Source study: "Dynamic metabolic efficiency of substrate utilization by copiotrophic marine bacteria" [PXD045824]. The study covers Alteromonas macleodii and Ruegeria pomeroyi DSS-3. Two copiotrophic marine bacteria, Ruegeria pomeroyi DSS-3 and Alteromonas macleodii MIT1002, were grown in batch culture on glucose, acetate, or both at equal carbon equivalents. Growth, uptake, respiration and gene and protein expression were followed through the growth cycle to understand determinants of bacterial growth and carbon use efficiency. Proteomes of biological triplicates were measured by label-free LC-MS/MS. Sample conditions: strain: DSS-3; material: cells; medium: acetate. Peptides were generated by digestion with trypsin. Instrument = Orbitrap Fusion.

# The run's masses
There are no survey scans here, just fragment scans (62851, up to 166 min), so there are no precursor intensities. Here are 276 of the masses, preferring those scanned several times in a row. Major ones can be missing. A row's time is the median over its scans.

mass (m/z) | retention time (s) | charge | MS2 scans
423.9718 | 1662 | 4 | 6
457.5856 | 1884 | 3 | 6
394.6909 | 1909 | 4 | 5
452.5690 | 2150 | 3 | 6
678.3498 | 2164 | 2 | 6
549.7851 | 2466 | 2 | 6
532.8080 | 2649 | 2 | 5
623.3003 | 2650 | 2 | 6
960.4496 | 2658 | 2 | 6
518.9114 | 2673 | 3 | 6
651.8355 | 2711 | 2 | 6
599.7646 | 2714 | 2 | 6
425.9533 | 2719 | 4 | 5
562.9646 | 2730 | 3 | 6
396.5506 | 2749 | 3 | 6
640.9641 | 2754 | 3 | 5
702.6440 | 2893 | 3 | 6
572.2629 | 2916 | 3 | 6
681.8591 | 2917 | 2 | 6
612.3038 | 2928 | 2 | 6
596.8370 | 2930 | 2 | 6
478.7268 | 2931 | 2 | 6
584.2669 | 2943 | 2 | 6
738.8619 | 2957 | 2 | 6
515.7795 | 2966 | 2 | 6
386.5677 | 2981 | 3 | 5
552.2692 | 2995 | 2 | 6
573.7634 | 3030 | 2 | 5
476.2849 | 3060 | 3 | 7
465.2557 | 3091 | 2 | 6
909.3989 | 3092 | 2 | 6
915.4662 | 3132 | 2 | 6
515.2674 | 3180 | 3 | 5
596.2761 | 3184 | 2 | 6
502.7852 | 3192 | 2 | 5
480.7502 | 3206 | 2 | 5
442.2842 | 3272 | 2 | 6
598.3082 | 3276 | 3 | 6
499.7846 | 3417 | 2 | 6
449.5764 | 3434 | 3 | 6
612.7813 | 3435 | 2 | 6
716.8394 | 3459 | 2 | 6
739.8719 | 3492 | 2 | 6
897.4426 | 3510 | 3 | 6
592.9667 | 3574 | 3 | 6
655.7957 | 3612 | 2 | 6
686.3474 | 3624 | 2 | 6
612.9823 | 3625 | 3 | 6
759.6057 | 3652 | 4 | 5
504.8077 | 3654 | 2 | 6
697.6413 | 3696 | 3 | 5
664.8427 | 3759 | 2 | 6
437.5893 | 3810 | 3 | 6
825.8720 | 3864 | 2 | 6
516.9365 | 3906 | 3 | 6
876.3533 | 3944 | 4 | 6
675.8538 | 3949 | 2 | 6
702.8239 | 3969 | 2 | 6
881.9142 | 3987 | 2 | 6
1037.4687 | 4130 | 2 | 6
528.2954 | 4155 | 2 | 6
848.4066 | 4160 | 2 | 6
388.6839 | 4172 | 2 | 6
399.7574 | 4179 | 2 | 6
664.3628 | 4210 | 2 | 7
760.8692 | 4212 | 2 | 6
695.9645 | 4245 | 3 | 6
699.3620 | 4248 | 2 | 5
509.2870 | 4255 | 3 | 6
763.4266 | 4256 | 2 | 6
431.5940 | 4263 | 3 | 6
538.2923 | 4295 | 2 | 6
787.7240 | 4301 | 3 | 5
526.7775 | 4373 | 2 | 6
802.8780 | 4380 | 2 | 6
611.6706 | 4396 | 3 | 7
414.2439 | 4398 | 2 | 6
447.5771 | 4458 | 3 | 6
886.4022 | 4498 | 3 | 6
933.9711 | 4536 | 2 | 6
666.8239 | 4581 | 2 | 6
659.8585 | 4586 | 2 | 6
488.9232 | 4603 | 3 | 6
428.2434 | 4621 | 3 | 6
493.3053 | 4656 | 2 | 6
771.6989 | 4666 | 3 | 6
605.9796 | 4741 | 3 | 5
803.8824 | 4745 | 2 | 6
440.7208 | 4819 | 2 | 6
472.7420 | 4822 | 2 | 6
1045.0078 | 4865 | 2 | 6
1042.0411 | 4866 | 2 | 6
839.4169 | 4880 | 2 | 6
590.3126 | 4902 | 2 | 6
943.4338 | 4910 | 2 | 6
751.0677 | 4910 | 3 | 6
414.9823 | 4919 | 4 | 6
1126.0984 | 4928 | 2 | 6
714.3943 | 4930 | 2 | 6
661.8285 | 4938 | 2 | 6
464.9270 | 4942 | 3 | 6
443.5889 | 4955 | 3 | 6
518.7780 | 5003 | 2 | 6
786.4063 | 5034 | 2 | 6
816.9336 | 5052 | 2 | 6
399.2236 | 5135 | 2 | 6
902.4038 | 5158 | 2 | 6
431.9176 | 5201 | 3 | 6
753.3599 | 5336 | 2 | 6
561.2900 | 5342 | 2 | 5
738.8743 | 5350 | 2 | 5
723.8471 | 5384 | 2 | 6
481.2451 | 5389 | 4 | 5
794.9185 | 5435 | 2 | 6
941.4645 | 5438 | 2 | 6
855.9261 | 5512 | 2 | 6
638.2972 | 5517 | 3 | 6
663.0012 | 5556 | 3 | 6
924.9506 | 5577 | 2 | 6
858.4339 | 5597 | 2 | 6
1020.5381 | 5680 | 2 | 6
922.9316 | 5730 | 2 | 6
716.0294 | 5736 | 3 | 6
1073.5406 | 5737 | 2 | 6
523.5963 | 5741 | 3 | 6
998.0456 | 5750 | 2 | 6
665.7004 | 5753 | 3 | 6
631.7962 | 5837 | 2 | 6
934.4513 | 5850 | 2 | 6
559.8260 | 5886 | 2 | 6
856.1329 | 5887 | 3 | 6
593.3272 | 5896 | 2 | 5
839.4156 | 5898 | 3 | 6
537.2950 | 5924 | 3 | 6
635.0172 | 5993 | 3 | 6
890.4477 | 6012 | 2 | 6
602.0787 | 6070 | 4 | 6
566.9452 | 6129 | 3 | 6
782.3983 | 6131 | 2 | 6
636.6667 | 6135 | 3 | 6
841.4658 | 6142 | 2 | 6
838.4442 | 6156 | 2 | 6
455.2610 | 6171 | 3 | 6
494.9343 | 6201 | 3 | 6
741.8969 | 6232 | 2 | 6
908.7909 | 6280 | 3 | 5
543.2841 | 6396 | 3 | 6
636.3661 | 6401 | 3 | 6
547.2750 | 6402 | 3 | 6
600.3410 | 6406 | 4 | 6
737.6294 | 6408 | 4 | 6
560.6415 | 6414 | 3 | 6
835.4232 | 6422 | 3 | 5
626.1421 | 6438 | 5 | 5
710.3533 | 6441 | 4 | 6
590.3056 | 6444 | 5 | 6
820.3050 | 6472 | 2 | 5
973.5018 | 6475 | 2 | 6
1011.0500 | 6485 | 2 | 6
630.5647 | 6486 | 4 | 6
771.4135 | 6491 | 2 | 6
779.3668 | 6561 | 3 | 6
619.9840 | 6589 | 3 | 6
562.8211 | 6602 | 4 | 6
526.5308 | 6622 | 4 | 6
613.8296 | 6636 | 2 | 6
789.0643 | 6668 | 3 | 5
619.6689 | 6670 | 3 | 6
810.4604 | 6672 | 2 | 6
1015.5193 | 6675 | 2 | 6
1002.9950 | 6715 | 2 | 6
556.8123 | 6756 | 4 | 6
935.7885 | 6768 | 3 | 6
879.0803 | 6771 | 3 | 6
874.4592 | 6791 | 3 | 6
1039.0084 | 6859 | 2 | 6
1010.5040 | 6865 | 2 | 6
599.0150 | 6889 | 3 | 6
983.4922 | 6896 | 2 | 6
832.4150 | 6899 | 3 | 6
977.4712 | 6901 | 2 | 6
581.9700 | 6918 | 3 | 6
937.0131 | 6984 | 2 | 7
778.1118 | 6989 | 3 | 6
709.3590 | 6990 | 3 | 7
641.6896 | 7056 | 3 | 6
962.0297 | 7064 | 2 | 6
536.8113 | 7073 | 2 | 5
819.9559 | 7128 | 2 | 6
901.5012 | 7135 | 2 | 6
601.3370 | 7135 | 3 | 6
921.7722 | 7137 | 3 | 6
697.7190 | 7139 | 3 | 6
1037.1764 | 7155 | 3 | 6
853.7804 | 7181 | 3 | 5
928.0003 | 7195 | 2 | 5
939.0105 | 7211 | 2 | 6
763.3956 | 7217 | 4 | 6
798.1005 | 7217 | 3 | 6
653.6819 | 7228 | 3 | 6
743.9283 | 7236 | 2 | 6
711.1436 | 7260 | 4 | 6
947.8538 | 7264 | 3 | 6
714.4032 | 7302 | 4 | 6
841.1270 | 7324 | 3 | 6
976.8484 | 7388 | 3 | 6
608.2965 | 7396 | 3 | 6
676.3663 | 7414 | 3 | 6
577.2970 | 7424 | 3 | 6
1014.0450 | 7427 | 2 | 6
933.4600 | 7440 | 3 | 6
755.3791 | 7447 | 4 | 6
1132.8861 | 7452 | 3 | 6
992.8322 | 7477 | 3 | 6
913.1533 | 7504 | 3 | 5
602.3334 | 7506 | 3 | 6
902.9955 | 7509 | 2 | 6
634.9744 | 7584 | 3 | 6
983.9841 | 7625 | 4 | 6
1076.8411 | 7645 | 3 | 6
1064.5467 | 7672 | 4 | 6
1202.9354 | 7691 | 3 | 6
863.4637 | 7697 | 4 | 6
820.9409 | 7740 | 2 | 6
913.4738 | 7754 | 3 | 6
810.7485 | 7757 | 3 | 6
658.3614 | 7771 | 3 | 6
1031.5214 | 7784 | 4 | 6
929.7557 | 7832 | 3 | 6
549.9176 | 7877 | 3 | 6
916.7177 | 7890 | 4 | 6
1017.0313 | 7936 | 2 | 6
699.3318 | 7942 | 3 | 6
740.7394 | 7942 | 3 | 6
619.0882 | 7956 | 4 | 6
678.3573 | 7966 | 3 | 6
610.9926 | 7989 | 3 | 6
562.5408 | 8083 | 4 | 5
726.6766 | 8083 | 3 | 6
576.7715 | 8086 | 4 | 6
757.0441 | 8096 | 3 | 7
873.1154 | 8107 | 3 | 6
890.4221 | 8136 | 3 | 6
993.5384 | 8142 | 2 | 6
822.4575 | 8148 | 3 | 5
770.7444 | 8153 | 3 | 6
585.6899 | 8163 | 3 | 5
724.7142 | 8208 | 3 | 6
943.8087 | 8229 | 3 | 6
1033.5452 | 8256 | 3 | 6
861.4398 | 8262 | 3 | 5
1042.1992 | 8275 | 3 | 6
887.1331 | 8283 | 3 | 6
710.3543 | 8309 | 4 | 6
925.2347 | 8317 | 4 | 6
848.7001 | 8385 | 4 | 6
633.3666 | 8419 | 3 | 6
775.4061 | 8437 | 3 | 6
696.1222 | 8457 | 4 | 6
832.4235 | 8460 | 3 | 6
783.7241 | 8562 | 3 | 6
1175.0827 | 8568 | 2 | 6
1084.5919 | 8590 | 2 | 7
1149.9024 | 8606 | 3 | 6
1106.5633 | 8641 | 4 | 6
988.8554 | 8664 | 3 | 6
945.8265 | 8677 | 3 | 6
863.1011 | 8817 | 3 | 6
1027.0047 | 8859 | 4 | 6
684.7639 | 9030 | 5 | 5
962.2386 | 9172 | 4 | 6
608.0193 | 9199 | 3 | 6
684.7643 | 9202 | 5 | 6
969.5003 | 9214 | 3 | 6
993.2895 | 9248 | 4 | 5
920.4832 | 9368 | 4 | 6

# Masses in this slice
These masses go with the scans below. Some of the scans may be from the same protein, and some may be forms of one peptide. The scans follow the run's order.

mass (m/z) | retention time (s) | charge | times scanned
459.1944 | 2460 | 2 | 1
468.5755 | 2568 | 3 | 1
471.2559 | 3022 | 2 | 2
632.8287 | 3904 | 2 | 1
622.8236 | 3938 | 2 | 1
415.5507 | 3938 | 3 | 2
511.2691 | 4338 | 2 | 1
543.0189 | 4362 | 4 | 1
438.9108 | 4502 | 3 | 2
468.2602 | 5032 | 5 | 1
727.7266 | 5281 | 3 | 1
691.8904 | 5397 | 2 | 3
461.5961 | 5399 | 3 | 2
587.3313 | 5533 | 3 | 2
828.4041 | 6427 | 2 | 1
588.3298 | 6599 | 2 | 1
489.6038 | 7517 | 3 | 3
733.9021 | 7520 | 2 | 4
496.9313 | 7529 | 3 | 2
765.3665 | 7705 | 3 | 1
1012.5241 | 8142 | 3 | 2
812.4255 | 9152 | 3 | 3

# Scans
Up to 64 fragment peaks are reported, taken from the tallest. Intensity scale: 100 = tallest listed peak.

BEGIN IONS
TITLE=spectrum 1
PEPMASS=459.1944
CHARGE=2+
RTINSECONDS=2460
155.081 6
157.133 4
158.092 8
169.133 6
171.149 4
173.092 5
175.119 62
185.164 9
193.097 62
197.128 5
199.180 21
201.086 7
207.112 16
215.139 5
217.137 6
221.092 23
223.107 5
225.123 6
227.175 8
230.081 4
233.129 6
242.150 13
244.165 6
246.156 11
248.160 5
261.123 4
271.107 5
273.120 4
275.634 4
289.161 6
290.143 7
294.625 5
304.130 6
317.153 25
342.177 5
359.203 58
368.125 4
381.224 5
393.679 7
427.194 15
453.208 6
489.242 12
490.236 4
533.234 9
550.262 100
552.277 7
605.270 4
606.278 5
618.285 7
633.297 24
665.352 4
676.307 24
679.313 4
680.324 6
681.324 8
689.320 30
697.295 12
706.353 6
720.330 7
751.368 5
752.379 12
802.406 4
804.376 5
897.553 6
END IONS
Fragment assignments:
ion	m/z
y(1)	175.119
y(2)	290.143
y(3)	453.208
y(4)	550.262
y(4)++	275.634
y(5)	697.295
b(2)	221.092
b(3)	368.125
y(1)-NH3	158.092
y(2)-NH3	273.120
y(4)-NH3	533.234
y(5)-CH4SO	633.297
b(3)-CH4SO	304.130
a(2)	193.097
prec-CH4SO++	427.194
Hits:
#1 GYM(+15.99)PYDR | 0.99

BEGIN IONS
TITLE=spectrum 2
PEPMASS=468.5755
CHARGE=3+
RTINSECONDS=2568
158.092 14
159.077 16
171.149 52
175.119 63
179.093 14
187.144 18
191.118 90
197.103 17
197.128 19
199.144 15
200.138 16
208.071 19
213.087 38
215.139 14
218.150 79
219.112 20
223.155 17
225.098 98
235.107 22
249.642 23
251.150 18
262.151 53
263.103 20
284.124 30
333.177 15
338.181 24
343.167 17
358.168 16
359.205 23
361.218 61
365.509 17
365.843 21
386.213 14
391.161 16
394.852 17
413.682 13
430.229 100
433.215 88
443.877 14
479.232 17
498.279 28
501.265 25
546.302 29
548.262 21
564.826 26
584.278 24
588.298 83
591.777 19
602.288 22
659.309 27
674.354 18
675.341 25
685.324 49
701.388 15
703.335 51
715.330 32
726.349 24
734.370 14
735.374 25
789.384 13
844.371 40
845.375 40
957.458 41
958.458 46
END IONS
Fragment assignments:
ion	m/z
y(2)	218.150
y(3)	333.177
y(4)	430.229
y(5)	501.265
y(6)	588.298
y(7)	701.388
b(6)	602.288
b(7)	703.335
y(2)-H2O	200.138
b(6)-H2O	584.278
b(7)-H2O	685.324
b(10)-NH3	957.458
b(10)-NH3++	479.232
a(2)	159.077
a(7)	675.341
APD internal	284.124
ARGT internal	386.213
b(10)-NH3 isotope	958.458
Hits:
#1 DARGTTTLSAPDAK | 0.99
Apparently also in the isolation window: AFSHLEGC(+57.02)HVSR (3+), giving y(1) 175.119, b(2) 219.112, y(2) 262.151, y(3) 361.218, y(4) 498.279, y(6) 715.330, y(7) 844.371

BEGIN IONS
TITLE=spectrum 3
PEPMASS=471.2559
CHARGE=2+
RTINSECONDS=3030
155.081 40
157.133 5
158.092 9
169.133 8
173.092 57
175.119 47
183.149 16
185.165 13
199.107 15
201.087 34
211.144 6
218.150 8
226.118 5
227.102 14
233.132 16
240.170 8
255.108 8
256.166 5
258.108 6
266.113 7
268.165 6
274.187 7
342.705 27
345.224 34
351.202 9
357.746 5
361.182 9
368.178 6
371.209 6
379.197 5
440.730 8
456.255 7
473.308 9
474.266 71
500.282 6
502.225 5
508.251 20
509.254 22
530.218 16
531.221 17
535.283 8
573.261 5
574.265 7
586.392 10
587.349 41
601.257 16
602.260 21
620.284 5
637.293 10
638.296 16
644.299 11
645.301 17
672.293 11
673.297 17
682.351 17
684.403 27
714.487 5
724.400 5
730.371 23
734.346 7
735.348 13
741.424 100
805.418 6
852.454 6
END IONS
Fragment assignments:
ion	m/z
y(1)	175.119
y(2)	274.187
y(3)	345.224
y(4)	474.266
y(5)	587.349
y(6)	684.403
y(6)++	342.705
y(7)	741.424
b(2)	201.087
b(3)	258.108
y(1)-NH3	158.092
y(4)-H2O	456.255
y(7)-NH3	724.400
y(8)-H2O	852.454
a(2)	173.092
GP internal	155.081
PI-CO internal	183.149
PI internal	211.144
GPI internal	268.165
Hits:
#1 AEGPIEAVR | 0.99

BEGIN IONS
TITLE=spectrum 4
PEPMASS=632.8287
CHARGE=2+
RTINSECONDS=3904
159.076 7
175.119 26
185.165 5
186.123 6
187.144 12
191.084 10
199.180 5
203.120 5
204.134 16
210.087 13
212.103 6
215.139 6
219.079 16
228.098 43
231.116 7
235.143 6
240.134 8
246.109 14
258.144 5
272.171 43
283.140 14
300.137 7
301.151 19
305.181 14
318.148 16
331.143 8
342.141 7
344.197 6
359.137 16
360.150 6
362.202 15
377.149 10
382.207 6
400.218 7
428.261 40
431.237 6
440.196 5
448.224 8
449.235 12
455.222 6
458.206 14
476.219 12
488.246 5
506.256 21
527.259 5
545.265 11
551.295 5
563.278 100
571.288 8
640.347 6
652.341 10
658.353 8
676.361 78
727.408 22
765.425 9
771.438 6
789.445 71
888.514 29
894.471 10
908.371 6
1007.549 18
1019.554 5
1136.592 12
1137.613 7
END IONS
Fragment assignments:
ion	m/z
y(2)	204.134
y(3)	305.181
y(4)	362.202
y(5)	449.235
y(6)	506.256
y(7)	563.278
y(8)	676.361
y(9)	789.445
y(10)	888.514
y(11)	1019.554
b(2)	159.076
b(3)	246.109
b(4)	377.149
b(5)	476.219
y(2)-H2O	186.123
y(6)-H2O	488.246
y(7)-H2O	545.265
y(8)-H2O	658.353
y(9)-H2O	771.438
b(3)-H2O	228.098
b(4)-H2O	359.137
b(5)-H2O	458.206
b(6)-H2O	571.288
a(5)	448.224
SM-CO internal	191.084
MV-CO internal	203.120
SM internal	219.079
MV internal	231.116
SMV-H2O internal	300.137
SMV internal	318.148
MVI internal	344.197
Hits:
#1 GTSMVIIGGSGTGK | 0.99

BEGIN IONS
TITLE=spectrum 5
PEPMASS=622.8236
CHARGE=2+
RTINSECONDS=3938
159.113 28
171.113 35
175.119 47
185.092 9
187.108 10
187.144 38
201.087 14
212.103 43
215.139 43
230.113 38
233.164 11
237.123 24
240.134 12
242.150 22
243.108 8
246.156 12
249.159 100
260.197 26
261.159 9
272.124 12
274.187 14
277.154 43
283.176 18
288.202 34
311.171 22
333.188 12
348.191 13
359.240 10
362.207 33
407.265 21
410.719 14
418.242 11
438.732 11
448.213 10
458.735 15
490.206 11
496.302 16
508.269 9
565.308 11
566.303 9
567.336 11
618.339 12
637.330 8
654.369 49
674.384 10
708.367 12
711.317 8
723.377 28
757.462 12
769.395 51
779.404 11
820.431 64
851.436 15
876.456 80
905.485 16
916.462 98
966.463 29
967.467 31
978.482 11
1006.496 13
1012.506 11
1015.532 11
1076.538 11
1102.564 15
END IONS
Fragment assignments:
ion	m/z
y(1)	175.119
y(2)	246.156
y(3)	359.240
y(4)	496.302
y(5)	567.336
y(6)	654.369
y(7)	769.395
y(8)	916.462
y(8)++	458.735
y(9)	1015.532
y(9)++	508.269
y(10)	1102.564
b(3)	230.113
b(3)-H2O	212.103
b(4)-H2O	311.171
Hits:
#1 AASVFDSAHLAR | 0.99
Apparently also in the isolation window: YLAVNGDEGEPGTFKDR (3+), giving b(2) 277.154, b(3) 348.191, y(3) 418.242, y(4) 565.308, y(6) 723.377, y(7) 820.431, y(9) 1006.496

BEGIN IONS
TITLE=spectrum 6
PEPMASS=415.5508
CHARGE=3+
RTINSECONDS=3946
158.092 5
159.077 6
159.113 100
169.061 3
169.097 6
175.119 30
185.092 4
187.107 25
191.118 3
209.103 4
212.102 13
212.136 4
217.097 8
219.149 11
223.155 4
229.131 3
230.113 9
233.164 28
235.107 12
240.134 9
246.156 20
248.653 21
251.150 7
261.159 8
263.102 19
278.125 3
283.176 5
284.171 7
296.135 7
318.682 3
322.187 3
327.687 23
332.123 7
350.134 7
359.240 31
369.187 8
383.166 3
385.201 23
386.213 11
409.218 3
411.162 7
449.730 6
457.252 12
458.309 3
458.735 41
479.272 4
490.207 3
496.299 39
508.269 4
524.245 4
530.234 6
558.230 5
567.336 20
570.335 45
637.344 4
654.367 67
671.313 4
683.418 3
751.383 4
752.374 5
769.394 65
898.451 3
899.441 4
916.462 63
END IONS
Same neutral mass as scan 5, in a different charge state and at about the same time. Recurring here: scan 5's y(3), y(4), y(5), y(6), y(7), y(8), y(8)++ and y(9)++.
Fragment assignments:
ion	m/z
y(1)	175.119
y(2)	246.156
y(3)	359.240
y(4)	496.299
y(4)++	248.653
y(5)	567.336
y(5)++	284.171
y(6)	654.367
y(6)++	327.687
y(7)	769.394
y(7)++	385.201
y(8)	916.462
y(8)++	458.735
y(9)++	508.269
b(3)	230.113
y(1)-NH3	158.092
y(2)-NH3	229.131
y(4)-NH3	479.272
y(6)-NH3	637.344
y(6)-H2O++	318.682
y(7)-H2O	751.383
y(7)-NH3	752.374
y(8)-H2O	898.451
y(8)-NH3	899.441
y(8)-H2O++	449.730
b(3)-H2O	212.102
AS internal	159.077
SV-CO internal	159.113
SV-H2O internal	169.097
SV internal	187.107
AH internal	209.103
HL-CO internal	223.155
FD-CO internal	235.107
HL internal	251.150
FD internal	263.102
SAH-H2O internal	278.125
SAH internal	296.135
AHL internal	322.187
FDS-H2O internal	332.123
FDS internal	350.134
SAHL internal	409.218
DSAH internal	411.162
Hits:
#1 AASVFDSAHLAR | 0.99

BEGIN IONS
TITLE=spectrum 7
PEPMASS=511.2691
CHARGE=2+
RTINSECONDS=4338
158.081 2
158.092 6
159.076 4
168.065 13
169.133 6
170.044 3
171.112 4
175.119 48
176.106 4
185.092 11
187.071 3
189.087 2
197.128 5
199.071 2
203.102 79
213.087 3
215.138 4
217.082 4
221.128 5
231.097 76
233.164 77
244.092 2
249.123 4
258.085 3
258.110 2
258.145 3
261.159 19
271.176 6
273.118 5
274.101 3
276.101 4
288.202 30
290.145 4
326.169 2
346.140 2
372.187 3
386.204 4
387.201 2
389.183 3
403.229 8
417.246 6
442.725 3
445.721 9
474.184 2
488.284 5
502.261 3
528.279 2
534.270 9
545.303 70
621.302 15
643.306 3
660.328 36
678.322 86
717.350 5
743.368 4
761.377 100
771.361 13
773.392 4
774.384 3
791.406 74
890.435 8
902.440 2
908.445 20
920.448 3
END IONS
Fragment assignments:
ion	m/z
y(1)	175.119
y(2)	288.202
y(3)	417.246
y(4)	488.284
y(5)	545.303
y(6)	660.328
y(7)	761.377
y(8)	908.445
b(2)	261.159
y(1)-NH3	158.092
y(2)-NH3	271.176
y(5)-NH3	528.279
y(6)-NH3	643.306
y(7)-H2O	743.368
y(7)-H2O++	372.187
y(8)-H2O	890.435
y(8)-H2O++	445.721
a(2)	233.164
prec-H2O++	502.261
TD-CO internal	189.087
TD-H2O internal	199.071
TD internal	217.082
FT-CO internal	221.128
DGA internal	244.092
FT internal	249.123
GAE internal	258.110
TDG internal	274.101
Hits:
#1 LFTDGAELR | 0.99
Apparently also in the isolation window: TEIGSMLDR (2+), giving b(2) 231.097, y(2) 290.145, y(3) 403.229, y(4) 534.270, y(5) 621.302, y(6) 678.322, y(7) 791.406, y(8) 920.448

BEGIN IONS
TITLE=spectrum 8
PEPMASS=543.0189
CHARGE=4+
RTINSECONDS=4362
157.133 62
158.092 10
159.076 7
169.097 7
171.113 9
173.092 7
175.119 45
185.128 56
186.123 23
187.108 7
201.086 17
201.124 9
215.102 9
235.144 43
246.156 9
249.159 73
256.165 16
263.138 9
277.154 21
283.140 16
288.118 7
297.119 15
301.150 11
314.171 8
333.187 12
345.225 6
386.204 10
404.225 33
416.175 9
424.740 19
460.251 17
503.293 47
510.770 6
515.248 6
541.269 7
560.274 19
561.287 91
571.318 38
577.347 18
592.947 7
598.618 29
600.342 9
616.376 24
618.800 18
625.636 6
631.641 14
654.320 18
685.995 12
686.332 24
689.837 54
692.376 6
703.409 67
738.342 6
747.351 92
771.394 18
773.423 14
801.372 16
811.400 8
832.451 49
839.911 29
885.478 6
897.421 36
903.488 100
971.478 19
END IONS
Fragment assignments:
ion	m/z
y(1)	175.119
y(2)	246.156
y(5)	577.347
y(6)	692.376
y(7)++	424.740
y(10)++	561.287
y(11)++	618.800
y(12)++	654.320
y(13)++	689.837
y(14)++	747.351
y(15)++	811.400
y(15)+++	541.269
y(16)++	839.911
y(16)+++	560.274
y(17)++	897.421
y(17)+++	598.618
y(18)+++	631.641
y(19)+++	685.995
b(2)	277.154
y(1)-NH3	158.092
y(14)-H2O++	738.342
a(2)	249.159
LA-CO internal	157.133
TG internal	159.076
LA internal	185.128
GK internal	186.123
VD-CO internal	187.108
VD internal	215.102
YV-CO internal	235.144
YV internal	263.138
ADT internal	288.118
DGK internal	301.150
KDAA internal	386.204
DGKD internal	416.175
y(19)+++ isotope	686.332
Hits:
#1 IYVDGKDAADTGDRDAFLAR | 0.99

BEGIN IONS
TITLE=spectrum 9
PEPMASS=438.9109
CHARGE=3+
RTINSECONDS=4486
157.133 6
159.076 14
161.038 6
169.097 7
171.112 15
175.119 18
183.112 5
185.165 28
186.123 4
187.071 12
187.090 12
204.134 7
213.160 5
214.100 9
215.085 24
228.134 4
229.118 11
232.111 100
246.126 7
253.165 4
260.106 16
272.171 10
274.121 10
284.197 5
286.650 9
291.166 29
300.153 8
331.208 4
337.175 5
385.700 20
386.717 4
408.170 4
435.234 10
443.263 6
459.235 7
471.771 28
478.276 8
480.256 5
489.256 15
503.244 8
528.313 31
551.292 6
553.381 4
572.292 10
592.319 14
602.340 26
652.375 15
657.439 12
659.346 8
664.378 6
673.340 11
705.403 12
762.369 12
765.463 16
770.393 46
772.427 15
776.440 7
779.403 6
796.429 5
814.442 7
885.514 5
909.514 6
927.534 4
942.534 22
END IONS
Fragment assignments:
ion	m/z
y(2)	204.134
y(3)	291.166
y(5)	503.244
y(6)	659.346
y(7)	772.427
y(7)++	386.717
y(8)	885.514
y(8)++	443.263
y(9)	942.534
y(9)++	471.771
y(10)++	528.313
b(2)	260.106
y(2)-H2O	186.123
a(2)	232.111
LGL internal	284.197
Hits:
#1 C(+57.02)VLGLIRPDSGK | 0.99
Apparently also in the isolation window: VLDAFPTHYPR (3+), giving y(1) 175.119, b(2) 213.160, y(2) 272.171, y(3) 435.234, y(4) 572.292, y(5) 673.340, y(6) 770.393

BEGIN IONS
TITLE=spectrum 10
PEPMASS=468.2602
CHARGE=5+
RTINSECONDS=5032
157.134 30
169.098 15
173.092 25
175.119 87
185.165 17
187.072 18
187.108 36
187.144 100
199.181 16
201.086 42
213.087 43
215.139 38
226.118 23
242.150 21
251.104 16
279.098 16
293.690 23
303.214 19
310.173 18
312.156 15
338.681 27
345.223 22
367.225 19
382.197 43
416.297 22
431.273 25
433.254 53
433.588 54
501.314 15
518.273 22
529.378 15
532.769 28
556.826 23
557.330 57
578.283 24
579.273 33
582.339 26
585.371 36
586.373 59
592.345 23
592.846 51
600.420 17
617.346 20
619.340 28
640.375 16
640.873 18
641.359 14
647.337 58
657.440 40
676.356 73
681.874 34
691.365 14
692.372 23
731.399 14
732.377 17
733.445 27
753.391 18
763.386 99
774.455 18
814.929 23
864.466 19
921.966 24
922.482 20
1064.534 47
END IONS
Fragment assignments:
ion	m/z
y(1)	175.119
y(2)	303.214
y(3)	431.273
y(5)	619.340
y(5)++	310.173
y(6)	676.356
y(6)++	338.681
y(7)	763.386
y(7)++	382.197
y(15)++	814.929
y(16)++	864.466
y(18)+++	647.337
b(14)++	731.399
b(6)-H2O	592.345
PDV internal	312.156
Hits:
#1 VGLKPDVADRLPAELSGGMQKR | 0.99

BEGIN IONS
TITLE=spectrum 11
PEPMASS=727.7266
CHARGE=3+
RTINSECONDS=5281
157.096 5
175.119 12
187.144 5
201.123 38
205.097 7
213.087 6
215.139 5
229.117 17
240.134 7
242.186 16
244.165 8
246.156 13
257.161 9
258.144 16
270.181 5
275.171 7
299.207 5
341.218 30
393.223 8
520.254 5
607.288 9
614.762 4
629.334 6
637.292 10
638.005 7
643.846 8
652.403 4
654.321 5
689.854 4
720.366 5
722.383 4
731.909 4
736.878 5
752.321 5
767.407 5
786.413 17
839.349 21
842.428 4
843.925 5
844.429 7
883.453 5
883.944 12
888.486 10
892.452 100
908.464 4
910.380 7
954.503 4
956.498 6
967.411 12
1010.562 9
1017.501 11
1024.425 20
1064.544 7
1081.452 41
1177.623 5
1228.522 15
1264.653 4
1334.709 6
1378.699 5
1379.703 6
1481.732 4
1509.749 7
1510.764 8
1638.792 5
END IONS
Against scan 10, the neutral mass is about 156.11 Da lighter. Moved by the same mass, divided by the ion's charge: scan 10's y(3) to 275.171 (y(2) here), y(6) to 520.254 (y(5) here), y(7) to 607.288 (y(6) here), y(15)++ to 736.878 (y(14)++ here), y(16)++ to 786.413 (y(15)++ here).
Fragment assignments:
ion	m/z
y(2)	275.171
y(5)	520.254
y(6)	607.288
y(7)	720.366
y(10)	1017.501
y(12)++	643.846
y(14)++	736.878
y(15)++	786.413
y(16)++	843.925
y(17)++	892.452
y(18)++	956.498
y(18)+++	638.005
b(2)	157.096
b(3)	270.181
b(18)++	888.486
y(2)-H2O	257.161
y(2)-NH3	258.144
y(17)-H2O++	883.453
y(17)-NH3++	883.944
a(3)	242.186
GLK internal	299.207
PDVADR internal	654.321
y(16)++ isotope	844.429
Hits:
#1 VGLKPDVADRLPAELSGGMQK | 0.99

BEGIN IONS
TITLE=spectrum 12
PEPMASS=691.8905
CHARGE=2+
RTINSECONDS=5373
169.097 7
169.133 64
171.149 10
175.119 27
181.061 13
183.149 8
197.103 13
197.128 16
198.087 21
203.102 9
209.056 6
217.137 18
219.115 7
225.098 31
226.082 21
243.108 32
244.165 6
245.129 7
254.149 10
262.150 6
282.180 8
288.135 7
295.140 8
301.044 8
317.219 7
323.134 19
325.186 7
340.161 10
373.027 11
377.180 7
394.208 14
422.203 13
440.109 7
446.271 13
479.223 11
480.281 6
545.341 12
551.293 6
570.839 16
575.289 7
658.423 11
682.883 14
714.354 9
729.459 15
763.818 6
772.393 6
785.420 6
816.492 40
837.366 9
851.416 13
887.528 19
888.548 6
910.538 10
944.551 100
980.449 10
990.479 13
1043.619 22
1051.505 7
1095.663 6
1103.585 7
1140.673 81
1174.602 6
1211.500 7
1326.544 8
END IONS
Fragment assignments:
ion	m/z
y(1)	175.119
y(2)	262.150
y(4)	446.271
y(5)	545.341
y(6)	658.423
y(7)	729.459
y(8)	816.492
y(9)	887.528
y(10)	944.551
y(11)	1043.619
y(12)	1140.673
y(12)++	570.839
b(2)	243.108
b(3)	340.161
b(2)-H2O	225.098
b(2)-NH3	226.082
b(3)-NH3	323.134
b(4)-NH3	422.203
b(5)-NH3	479.223
prec-H2O++	682.883
PV-CO internal	169.133
PV internal	197.128
PVG internal	254.149
PVGA internal	325.186
Hits:
#1 QNPVGASALVALSR | 0.99

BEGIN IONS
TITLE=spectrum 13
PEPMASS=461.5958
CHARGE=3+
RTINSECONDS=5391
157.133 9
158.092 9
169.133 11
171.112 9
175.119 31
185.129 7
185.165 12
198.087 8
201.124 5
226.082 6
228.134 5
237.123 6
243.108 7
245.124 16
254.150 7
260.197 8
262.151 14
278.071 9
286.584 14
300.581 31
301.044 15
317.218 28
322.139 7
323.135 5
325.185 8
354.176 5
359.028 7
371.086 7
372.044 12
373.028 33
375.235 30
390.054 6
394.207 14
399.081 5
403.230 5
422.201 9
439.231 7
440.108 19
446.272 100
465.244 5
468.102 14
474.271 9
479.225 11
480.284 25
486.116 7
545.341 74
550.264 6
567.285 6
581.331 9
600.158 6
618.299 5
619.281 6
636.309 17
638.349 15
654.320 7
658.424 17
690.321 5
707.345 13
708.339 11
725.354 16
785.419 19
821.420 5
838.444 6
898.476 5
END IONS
The same neutral mass as scan 12, in a different charge state and at about the same time. Recurring here: that scan's b(2), y(1), y(2), y(4), y(5) and y(6).
Fragment assignments:
ion	m/z
y(1)	175.119
y(2)	262.151
y(3)	375.235
y(4)	446.272
y(5)	545.341
y(6)	658.424
b(2)	243.108
b(4)	439.231
b(6)	567.285
b(7)	654.320
b(8)	725.354
b(9)	838.444
y(1)-NH3	158.092
y(2)-NH3	245.124
b(2)-NH3	226.082
b(3)-NH3	323.135
b(4)-NH3	422.201
b(5)-NH3	479.225
b(6)-NH3	550.264
b(7)-H2O	636.309
b(8)-H2O	707.345
b(9)-NH3	821.420
AL-CO internal	157.133
VA internal	171.112
AL internal	185.129
LS internal	201.124
VGA internal	228.134
PVG internal	254.150
PVGA internal	325.185
Hits:
#1 QNPVGASALVALSR | 0.99

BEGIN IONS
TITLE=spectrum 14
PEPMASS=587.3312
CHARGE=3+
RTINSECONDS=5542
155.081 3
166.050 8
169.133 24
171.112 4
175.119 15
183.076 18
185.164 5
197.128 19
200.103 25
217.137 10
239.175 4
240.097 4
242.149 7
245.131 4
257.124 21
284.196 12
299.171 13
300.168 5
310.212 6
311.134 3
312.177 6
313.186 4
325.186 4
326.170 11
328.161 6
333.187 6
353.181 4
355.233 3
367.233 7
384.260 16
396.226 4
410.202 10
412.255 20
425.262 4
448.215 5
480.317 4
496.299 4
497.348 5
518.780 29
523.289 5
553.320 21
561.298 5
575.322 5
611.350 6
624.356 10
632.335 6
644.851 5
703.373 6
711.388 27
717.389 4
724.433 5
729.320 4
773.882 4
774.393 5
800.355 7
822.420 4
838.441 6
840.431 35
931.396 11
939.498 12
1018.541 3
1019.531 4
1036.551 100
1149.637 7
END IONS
Fragment assignments:
ion	m/z
y(1)	175.119
y(2)	312.177
y(3)	425.262
y(4)	496.299
y(5)	553.320
y(6)	624.356
y(7)	711.388
y(8)	840.431
y(9)	939.498
y(10)	1036.551
y(10)++	518.780
y(11)	1149.637
y(11)++	575.322
b(2)	200.103
b(3)	257.124
b(4)	328.161
b(7)	611.350
b(8)	724.433
y(8)-H2O	822.420
y(10)-H2O	1018.541
y(10)-NH3	1019.531
b(2)-NH3	183.076
b(3)-NH3	240.097
b(4)-NH3	311.134
a(4)	300.168
PV-CO internal	169.133
LG internal	171.112
PV internal	197.128
GAL internal	242.149
LGL internal	284.196
GALG internal	299.171
IPV internal	310.212
AGAI internal	313.186
PVE internal	326.170
ALGL internal	355.233
Hits:
#1 AQGALGLIPVESAGAIHR | 0.99
Apparently also in the isolation window: LVERPQDFAAALDSAR (3+), giving y(3) 333.187, y(4) 448.215, y(5) 561.298, y(6) 632.335, y(7) 703.373, b(7) 838.441

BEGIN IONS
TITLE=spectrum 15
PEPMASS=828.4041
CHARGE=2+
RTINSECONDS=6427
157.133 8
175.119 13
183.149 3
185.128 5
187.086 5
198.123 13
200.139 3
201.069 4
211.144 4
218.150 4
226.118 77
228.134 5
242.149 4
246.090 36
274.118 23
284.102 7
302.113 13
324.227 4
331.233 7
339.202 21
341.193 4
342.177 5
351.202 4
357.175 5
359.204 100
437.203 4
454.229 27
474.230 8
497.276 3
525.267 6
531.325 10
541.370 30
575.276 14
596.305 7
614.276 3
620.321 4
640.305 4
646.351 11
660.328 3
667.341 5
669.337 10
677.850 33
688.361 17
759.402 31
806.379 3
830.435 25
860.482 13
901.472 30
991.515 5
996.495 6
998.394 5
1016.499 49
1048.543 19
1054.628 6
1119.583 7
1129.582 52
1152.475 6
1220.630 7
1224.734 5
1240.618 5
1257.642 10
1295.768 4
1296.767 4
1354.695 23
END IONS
Fragment assignments:
ion	m/z
y(1)	175.119
y(3)	359.204
y(4)	474.230
y(5)	575.276
y(6)	688.361
y(7)	759.402
y(8)	830.435
y(9)	901.472
y(10)	1016.499
y(11)	1129.582
y(12)	1257.642
y(13)	1354.695
y(13)++	677.850
b(2)	302.113
b(5)	640.305
y(3)-H2O	341.193
y(3)-NH3	342.177
y(12)-NH3	1240.618
y(12)-H2O++	620.321
y(13)-NH3++	669.337
b(2)-H2O	284.102
a(2)	274.118
AL-CO internal	157.133
AL internal	185.128
PQ-CO internal	198.123
PQ internal	226.118
QL internal	242.149
PQL internal	339.202
QLD internal	357.175
PQLD internal	454.229
PQLDA internal	525.267
PQLDAA internal	596.305
Hits:
#1 DWPQLDAAALTDPSR | 0.99
Apparently also in the isolation window: MNIAGLNAQTVPILAK (2+), giving y(2) 218.150, b(2) 246.090, y(3) 331.233, y(5) 541.370, y(10) 1054.628, y(12) 1224.734, y(13) 1295.768

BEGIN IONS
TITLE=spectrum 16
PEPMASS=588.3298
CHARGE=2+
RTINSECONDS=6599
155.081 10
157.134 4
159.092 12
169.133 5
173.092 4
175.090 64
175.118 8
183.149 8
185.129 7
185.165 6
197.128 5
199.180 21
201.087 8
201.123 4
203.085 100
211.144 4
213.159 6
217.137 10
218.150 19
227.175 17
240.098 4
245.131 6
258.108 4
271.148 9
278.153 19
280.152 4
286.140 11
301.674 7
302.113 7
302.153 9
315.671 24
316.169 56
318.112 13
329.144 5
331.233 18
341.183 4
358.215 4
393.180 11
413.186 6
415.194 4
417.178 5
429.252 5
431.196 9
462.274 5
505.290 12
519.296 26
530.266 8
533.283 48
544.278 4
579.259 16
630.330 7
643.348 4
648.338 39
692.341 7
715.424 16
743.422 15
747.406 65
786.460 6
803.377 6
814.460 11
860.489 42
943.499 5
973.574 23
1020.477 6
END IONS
Fragment assignments:
ion	m/z
y(2)	218.150
y(3)	331.233
y(4)	462.274
y(5)	519.296
y(6)	648.338
y(7)	747.406
y(8)	860.489
y(9)	973.574
b(2)	203.085
b(3)	316.169
b(4)	429.252
y(2)-NH3	201.123
y(6)-H2O	630.330
y(6)-H2O++	315.671
a(2)	175.090
LA-CO internal	157.134
LA internal	185.129
LV-CO internal	185.165
LL-CO internal	199.180
LV internal	213.159
ML-CO internal	217.137
LL internal	227.175
ML internal	245.131
VEG internal	286.140
GML internal	302.153
EGM internal	318.112
MLL internal	358.215
VEGM internal	417.178
EGML internal	431.196
Hits:
#1 AMLLVEGMLAK | 0.99

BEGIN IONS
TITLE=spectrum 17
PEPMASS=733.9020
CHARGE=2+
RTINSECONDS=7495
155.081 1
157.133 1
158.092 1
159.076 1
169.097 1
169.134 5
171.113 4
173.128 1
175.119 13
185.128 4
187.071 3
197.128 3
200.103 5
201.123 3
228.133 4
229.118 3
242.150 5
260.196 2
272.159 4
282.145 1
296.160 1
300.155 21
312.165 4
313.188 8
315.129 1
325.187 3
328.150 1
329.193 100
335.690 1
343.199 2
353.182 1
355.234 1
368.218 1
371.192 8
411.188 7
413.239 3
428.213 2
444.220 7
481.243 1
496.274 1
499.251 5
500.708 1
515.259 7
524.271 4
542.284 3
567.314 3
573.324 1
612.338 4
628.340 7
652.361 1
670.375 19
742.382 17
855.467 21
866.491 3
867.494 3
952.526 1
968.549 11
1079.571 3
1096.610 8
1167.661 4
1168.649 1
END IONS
Fragment assignments:
ion	m/z
y(1)	175.119
y(3)	329.193
y(4)	444.220
y(5)	515.259
y(6)	628.340
y(7)	742.382
y(8)	855.467
y(9)	968.549
y(10)	1096.610
b(2)	187.071
b(3)	300.155
b(4)	371.192
b(5)	499.251
b(6)	612.338
y(1)-NH3	158.092
y(3)-NH3	312.165
b(3)-H2O	282.145
b(4)-H2O	353.182
b(5)-H2O	481.243
a(2)	159.076
a(3)	272.159
a(4)	343.199
PG internal	155.081
LA-CO internal	157.133
LA internal	185.128
AQ internal	200.103
DL-CO internal	201.123
LN internal	228.133
DL internal	229.118
QL internal	242.150
LAQ internal	313.188
QLL internal	355.234
DLAQ internal	428.213
Hits:
#1 ADLAQLLNLADPGR | 0.99

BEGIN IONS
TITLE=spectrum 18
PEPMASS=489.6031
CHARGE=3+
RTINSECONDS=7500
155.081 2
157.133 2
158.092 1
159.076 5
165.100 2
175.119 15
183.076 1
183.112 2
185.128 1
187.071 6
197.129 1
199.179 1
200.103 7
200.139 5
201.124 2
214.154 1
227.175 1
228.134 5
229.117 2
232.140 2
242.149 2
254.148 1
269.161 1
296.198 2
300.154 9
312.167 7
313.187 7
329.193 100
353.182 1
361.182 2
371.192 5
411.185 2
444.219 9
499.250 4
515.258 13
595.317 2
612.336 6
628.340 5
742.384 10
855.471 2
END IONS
The same neutral mass as scan 17, at another charge and at about the same time. Shared peaks include scan 17's b(6), y(1), y(3), y(4), y(5), y(6), y(7) and y(8).
Fragment assignments:
ion	m/z
y(1)	175.119
y(2)	232.140
y(3)	329.193
y(3)++	165.100
y(4)	444.219
y(5)	515.258
y(6)	628.340
y(7)	742.384
y(8)	855.471
b(2)	187.071
b(3)	300.154
b(4)	371.192
b(5)	499.250
b(6)	612.336
y(1)-NH3	158.092
y(3)-NH3	312.167
b(4)-H2O	353.182
a(2)	159.076
PG internal	155.081
LA-CO internal	157.133
LA internal	185.128
LL-CO internal	199.179
AQ internal	200.103
LN-CO internal	200.139
DL-CO internal	201.124
QL-CO internal	214.154
LL internal	227.175
LN internal	228.134
DL internal	229.117
QL internal	242.149
LAQ internal	313.187
Hits:
#1 ADLAQLLNLADPGR | 0.99

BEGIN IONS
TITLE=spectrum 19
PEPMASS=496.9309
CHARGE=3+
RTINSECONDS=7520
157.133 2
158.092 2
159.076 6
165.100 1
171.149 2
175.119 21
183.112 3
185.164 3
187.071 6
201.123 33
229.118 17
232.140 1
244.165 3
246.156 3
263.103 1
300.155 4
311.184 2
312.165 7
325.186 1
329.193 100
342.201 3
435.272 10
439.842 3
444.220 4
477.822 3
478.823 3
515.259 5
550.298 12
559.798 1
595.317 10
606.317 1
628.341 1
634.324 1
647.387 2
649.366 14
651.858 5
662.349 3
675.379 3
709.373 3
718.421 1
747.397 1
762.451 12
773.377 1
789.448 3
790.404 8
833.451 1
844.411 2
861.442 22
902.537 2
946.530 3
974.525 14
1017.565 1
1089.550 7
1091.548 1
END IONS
Fragment assignments: -
Hits: no reliable match

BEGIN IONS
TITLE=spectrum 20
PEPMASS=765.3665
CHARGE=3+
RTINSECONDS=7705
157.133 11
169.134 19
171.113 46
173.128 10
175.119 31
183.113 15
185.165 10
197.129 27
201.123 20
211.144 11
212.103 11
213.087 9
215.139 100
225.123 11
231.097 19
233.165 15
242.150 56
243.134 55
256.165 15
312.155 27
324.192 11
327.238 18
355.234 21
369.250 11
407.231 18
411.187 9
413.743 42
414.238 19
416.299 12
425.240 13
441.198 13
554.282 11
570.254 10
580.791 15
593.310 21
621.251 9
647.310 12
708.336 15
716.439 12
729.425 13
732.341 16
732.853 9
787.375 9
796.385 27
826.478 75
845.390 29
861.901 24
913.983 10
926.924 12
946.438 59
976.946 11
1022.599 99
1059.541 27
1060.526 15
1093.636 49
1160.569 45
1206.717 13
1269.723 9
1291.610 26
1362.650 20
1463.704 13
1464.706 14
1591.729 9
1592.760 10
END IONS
Fragment assignments:
ion	m/z
y(1)	175.119
y(5)	593.310
y(6)	708.336
y(7)	845.390
y(8)	946.438
y(9)	1059.541
y(10)	1160.569
y(10)++	580.791
y(11)	1291.610
y(12)	1362.650
y(13)	1463.704
y(13)++	732.341
y(15)	1591.729
y(15)++	796.385
y(16)++	861.901
y(18)++	976.946
b(2)	243.134
y(15)-H2O++	787.375
b(2)-H2O	225.123
b(3)-H2O	324.192
b(4)-H2O	425.240
b(5)-H2O	554.282
a(2)	215.139
VT-CO internal	173.128
VT-H2O internal	183.113
VT internal	201.123
TE-H2O internal	213.087
TE internal	231.097
y(13) isotope	1464.706
Hits:
#1 EIVTEMGATAMTITHDMTSVR | 0.99
Apparently also in the isolation window: VAALLSGDVDFIAPVPPTDLKR (3+), giving b(2) 171.113, b(3) 242.150, b(4) 355.234, y(3) 416.299, y(6) 729.425, y(7) 826.478, y(9) 1022.599, y(10) 1093.636, y(11) 1206.717

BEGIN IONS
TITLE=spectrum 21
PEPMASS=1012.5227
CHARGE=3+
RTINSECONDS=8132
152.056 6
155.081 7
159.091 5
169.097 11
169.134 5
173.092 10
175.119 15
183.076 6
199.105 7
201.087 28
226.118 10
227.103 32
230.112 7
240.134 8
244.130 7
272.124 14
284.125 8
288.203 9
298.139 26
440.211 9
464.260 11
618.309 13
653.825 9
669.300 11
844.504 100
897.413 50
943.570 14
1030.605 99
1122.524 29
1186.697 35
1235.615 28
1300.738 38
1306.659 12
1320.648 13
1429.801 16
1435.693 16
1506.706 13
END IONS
Fragment assignments:
ion	m/z
y(1)	175.119
y(4)	464.260
y(8)	844.504
y(9)	943.570
y(10)	1030.605
y(12)	1186.697
y(13)	1300.738
b(6)	669.300
b(8)	897.413
b(11)	1122.524
b(12)	1235.615
b(12)++	618.309
b(13)	1306.659
b(13)++	653.825
b(14)	1435.693
b(15)	1506.706
b(3)-CH4SO	226.118
b(8)-H2O++	440.211
PG internal	155.081
PA internal	169.097
AT internal	173.092
AE-H2O internal	183.076
AE internal	201.087
ATG internal	230.112
GVS internal	244.130
AEA internal	272.124
Hits:
#1 AAM(+15.99)EIHLDPGALAEATGANGVSVPALVAAFR | 0.90

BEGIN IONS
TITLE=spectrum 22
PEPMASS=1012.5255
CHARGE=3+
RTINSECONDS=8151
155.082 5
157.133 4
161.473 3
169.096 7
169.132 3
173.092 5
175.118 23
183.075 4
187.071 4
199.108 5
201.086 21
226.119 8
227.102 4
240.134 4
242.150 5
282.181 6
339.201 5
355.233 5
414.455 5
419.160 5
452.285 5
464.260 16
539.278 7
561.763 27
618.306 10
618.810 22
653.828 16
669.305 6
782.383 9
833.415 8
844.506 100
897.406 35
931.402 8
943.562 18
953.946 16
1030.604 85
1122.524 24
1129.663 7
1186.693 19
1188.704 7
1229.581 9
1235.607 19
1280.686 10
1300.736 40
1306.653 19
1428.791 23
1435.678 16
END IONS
Same precursor as scan 21 and at about the same time. Recurring here: scan 21's b(14), y(1), y(4), y(8), y(9), y(10), y(12) and y(13).
Fragment assignments:
ion	m/z
y(1)	175.118
y(4)	464.260
y(8)	844.506
y(9)	943.562
y(10)	1030.604
y(11)	1129.663
y(12)	1186.693
y(13)	1300.736
y(15)	1428.791
b(4)	419.160
b(6)	669.305
b(7)	782.383
b(8)	897.406
b(11)	1122.524
b(11)++	561.763
b(12)	1235.607
b(12)++	618.306
b(13)	1306.653
b(13)++	653.828
b(14)	1435.678
b(20)++	953.946
b(3)-CH4SO	226.119
b(8)-CH4SO	833.415
PG internal	155.082
PA internal	169.096
AT internal	173.092
AE-H2O internal	183.075
AE internal	201.086
GAL internal	242.150
PAL internal	282.181
PGAL internal	339.201
ALVA internal	355.233
PALVA internal	452.285
PGALAE internal	539.278
Hits:
#1 AAM(+15.99)EIHLDPGALAEATGANGVSVPALVAAFR | 0.99

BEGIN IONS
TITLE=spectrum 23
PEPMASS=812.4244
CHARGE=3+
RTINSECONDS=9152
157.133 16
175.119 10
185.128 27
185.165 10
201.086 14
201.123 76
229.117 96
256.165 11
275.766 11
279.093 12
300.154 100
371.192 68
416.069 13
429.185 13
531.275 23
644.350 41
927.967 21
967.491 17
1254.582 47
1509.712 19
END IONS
Fragment assignments:
ion	m/z
y(1)	175.119
y(5)	531.275
y(6)	644.350
y(9)	967.491
y(12)	1254.582
b(2)	229.117
b(3)	300.154
b(4)	371.192
a(2)	201.123
LA-CO internal	157.133
LA internal	185.128
AE internal	201.086
LAA internal	256.165
Hits:
#1 DLAAVLETLAALAESHADLPMAGR | 0.90

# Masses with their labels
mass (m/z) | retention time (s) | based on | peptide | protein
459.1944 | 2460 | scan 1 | GYM(+15.99)PYDR | rpmI
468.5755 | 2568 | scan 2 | DARGTTTLSAPDAK | rpmI
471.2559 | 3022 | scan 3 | AEGPIEAVR | ABC transporter, ATP-binding protein (Q5LQ24)
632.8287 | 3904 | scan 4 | GTSMVIIGGSGTGK | ABC transporter, ATP-binding protein (Q5LQ24)
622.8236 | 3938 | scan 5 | AASVFDSAHLAR | pcaB
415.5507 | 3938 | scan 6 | AASVFDSAHLAR | pcaB
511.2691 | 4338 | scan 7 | LFTDGAELR | pcaB
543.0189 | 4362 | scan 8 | IYVDGKDAADTGDRDAFLAR | ABC transporter, ATP-binding protein (Q5LQ24)
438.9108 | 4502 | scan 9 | C(+57.02)VLGLIRPDSGK | ABC transporter, ATP-binding protein (Q5LQ24)
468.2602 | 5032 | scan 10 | VGLKPDVADRLPAELSGGMQKR | ABC transporter, ATP-binding protein (Q5LQ24)
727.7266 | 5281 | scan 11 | VGLKPDVADRLPAELSGGMQK | ABC transporter, ATP-binding protein (Q5LQ24)
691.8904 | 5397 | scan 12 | QNPVGASALVALSR | pcaB
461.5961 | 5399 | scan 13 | QNPVGASALVALSR | pcaB
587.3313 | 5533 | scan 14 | AQGALGLIPVESAGAIHR | pcaB
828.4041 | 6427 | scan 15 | DWPQLDAAALTDPSR | pcaB
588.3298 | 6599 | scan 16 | AMLLVEGMLAK | pcaB
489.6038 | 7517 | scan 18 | ADLAQLLNLADPGR | pcaB
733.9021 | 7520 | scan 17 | ADLAQLLNLADPGR | pcaB
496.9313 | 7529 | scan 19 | unknown | -
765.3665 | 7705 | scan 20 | EIVTEMGATAMTITHDMTSVR | ABC transporter, ATP-binding protein (Q5LQ24)
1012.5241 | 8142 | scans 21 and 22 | AAM(+15.99)EIHLDPGALAEATGANGVSVPALVAAFR | pcaB
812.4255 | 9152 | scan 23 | DLAAVLETLAALAESHADLPMAGR | pcaB

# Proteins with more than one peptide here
- Scans 1 and 2: 2 peptides of Large ribosomal subunit protein bL35 (rpmI, Q5LMG4). These scans cover residues 43-56 and 60-66 of its 66 residues.
- Scans 3, 4, 8, 9, 10, 11 and 20: 7 peptides of ABC transporter, ATP-binding protein (SPO2672, Q5LQ24). These scans cover residues 27-40, 46-77, 124-145, 182-202 and 241-249 of its 249 residues.
- Scans 5, 6, 7, 12, 13, 14, 15, 16, 17, 18, 21, 22 and 23: 9 peptides of 3-carboxy-cis,cis-muconate cycloisomerase (pcaB, Q5LKE9). These scans cover residues 2-13, 23-91, 131-154, 214-227, 283-296 and 409-423 of its 445 residues.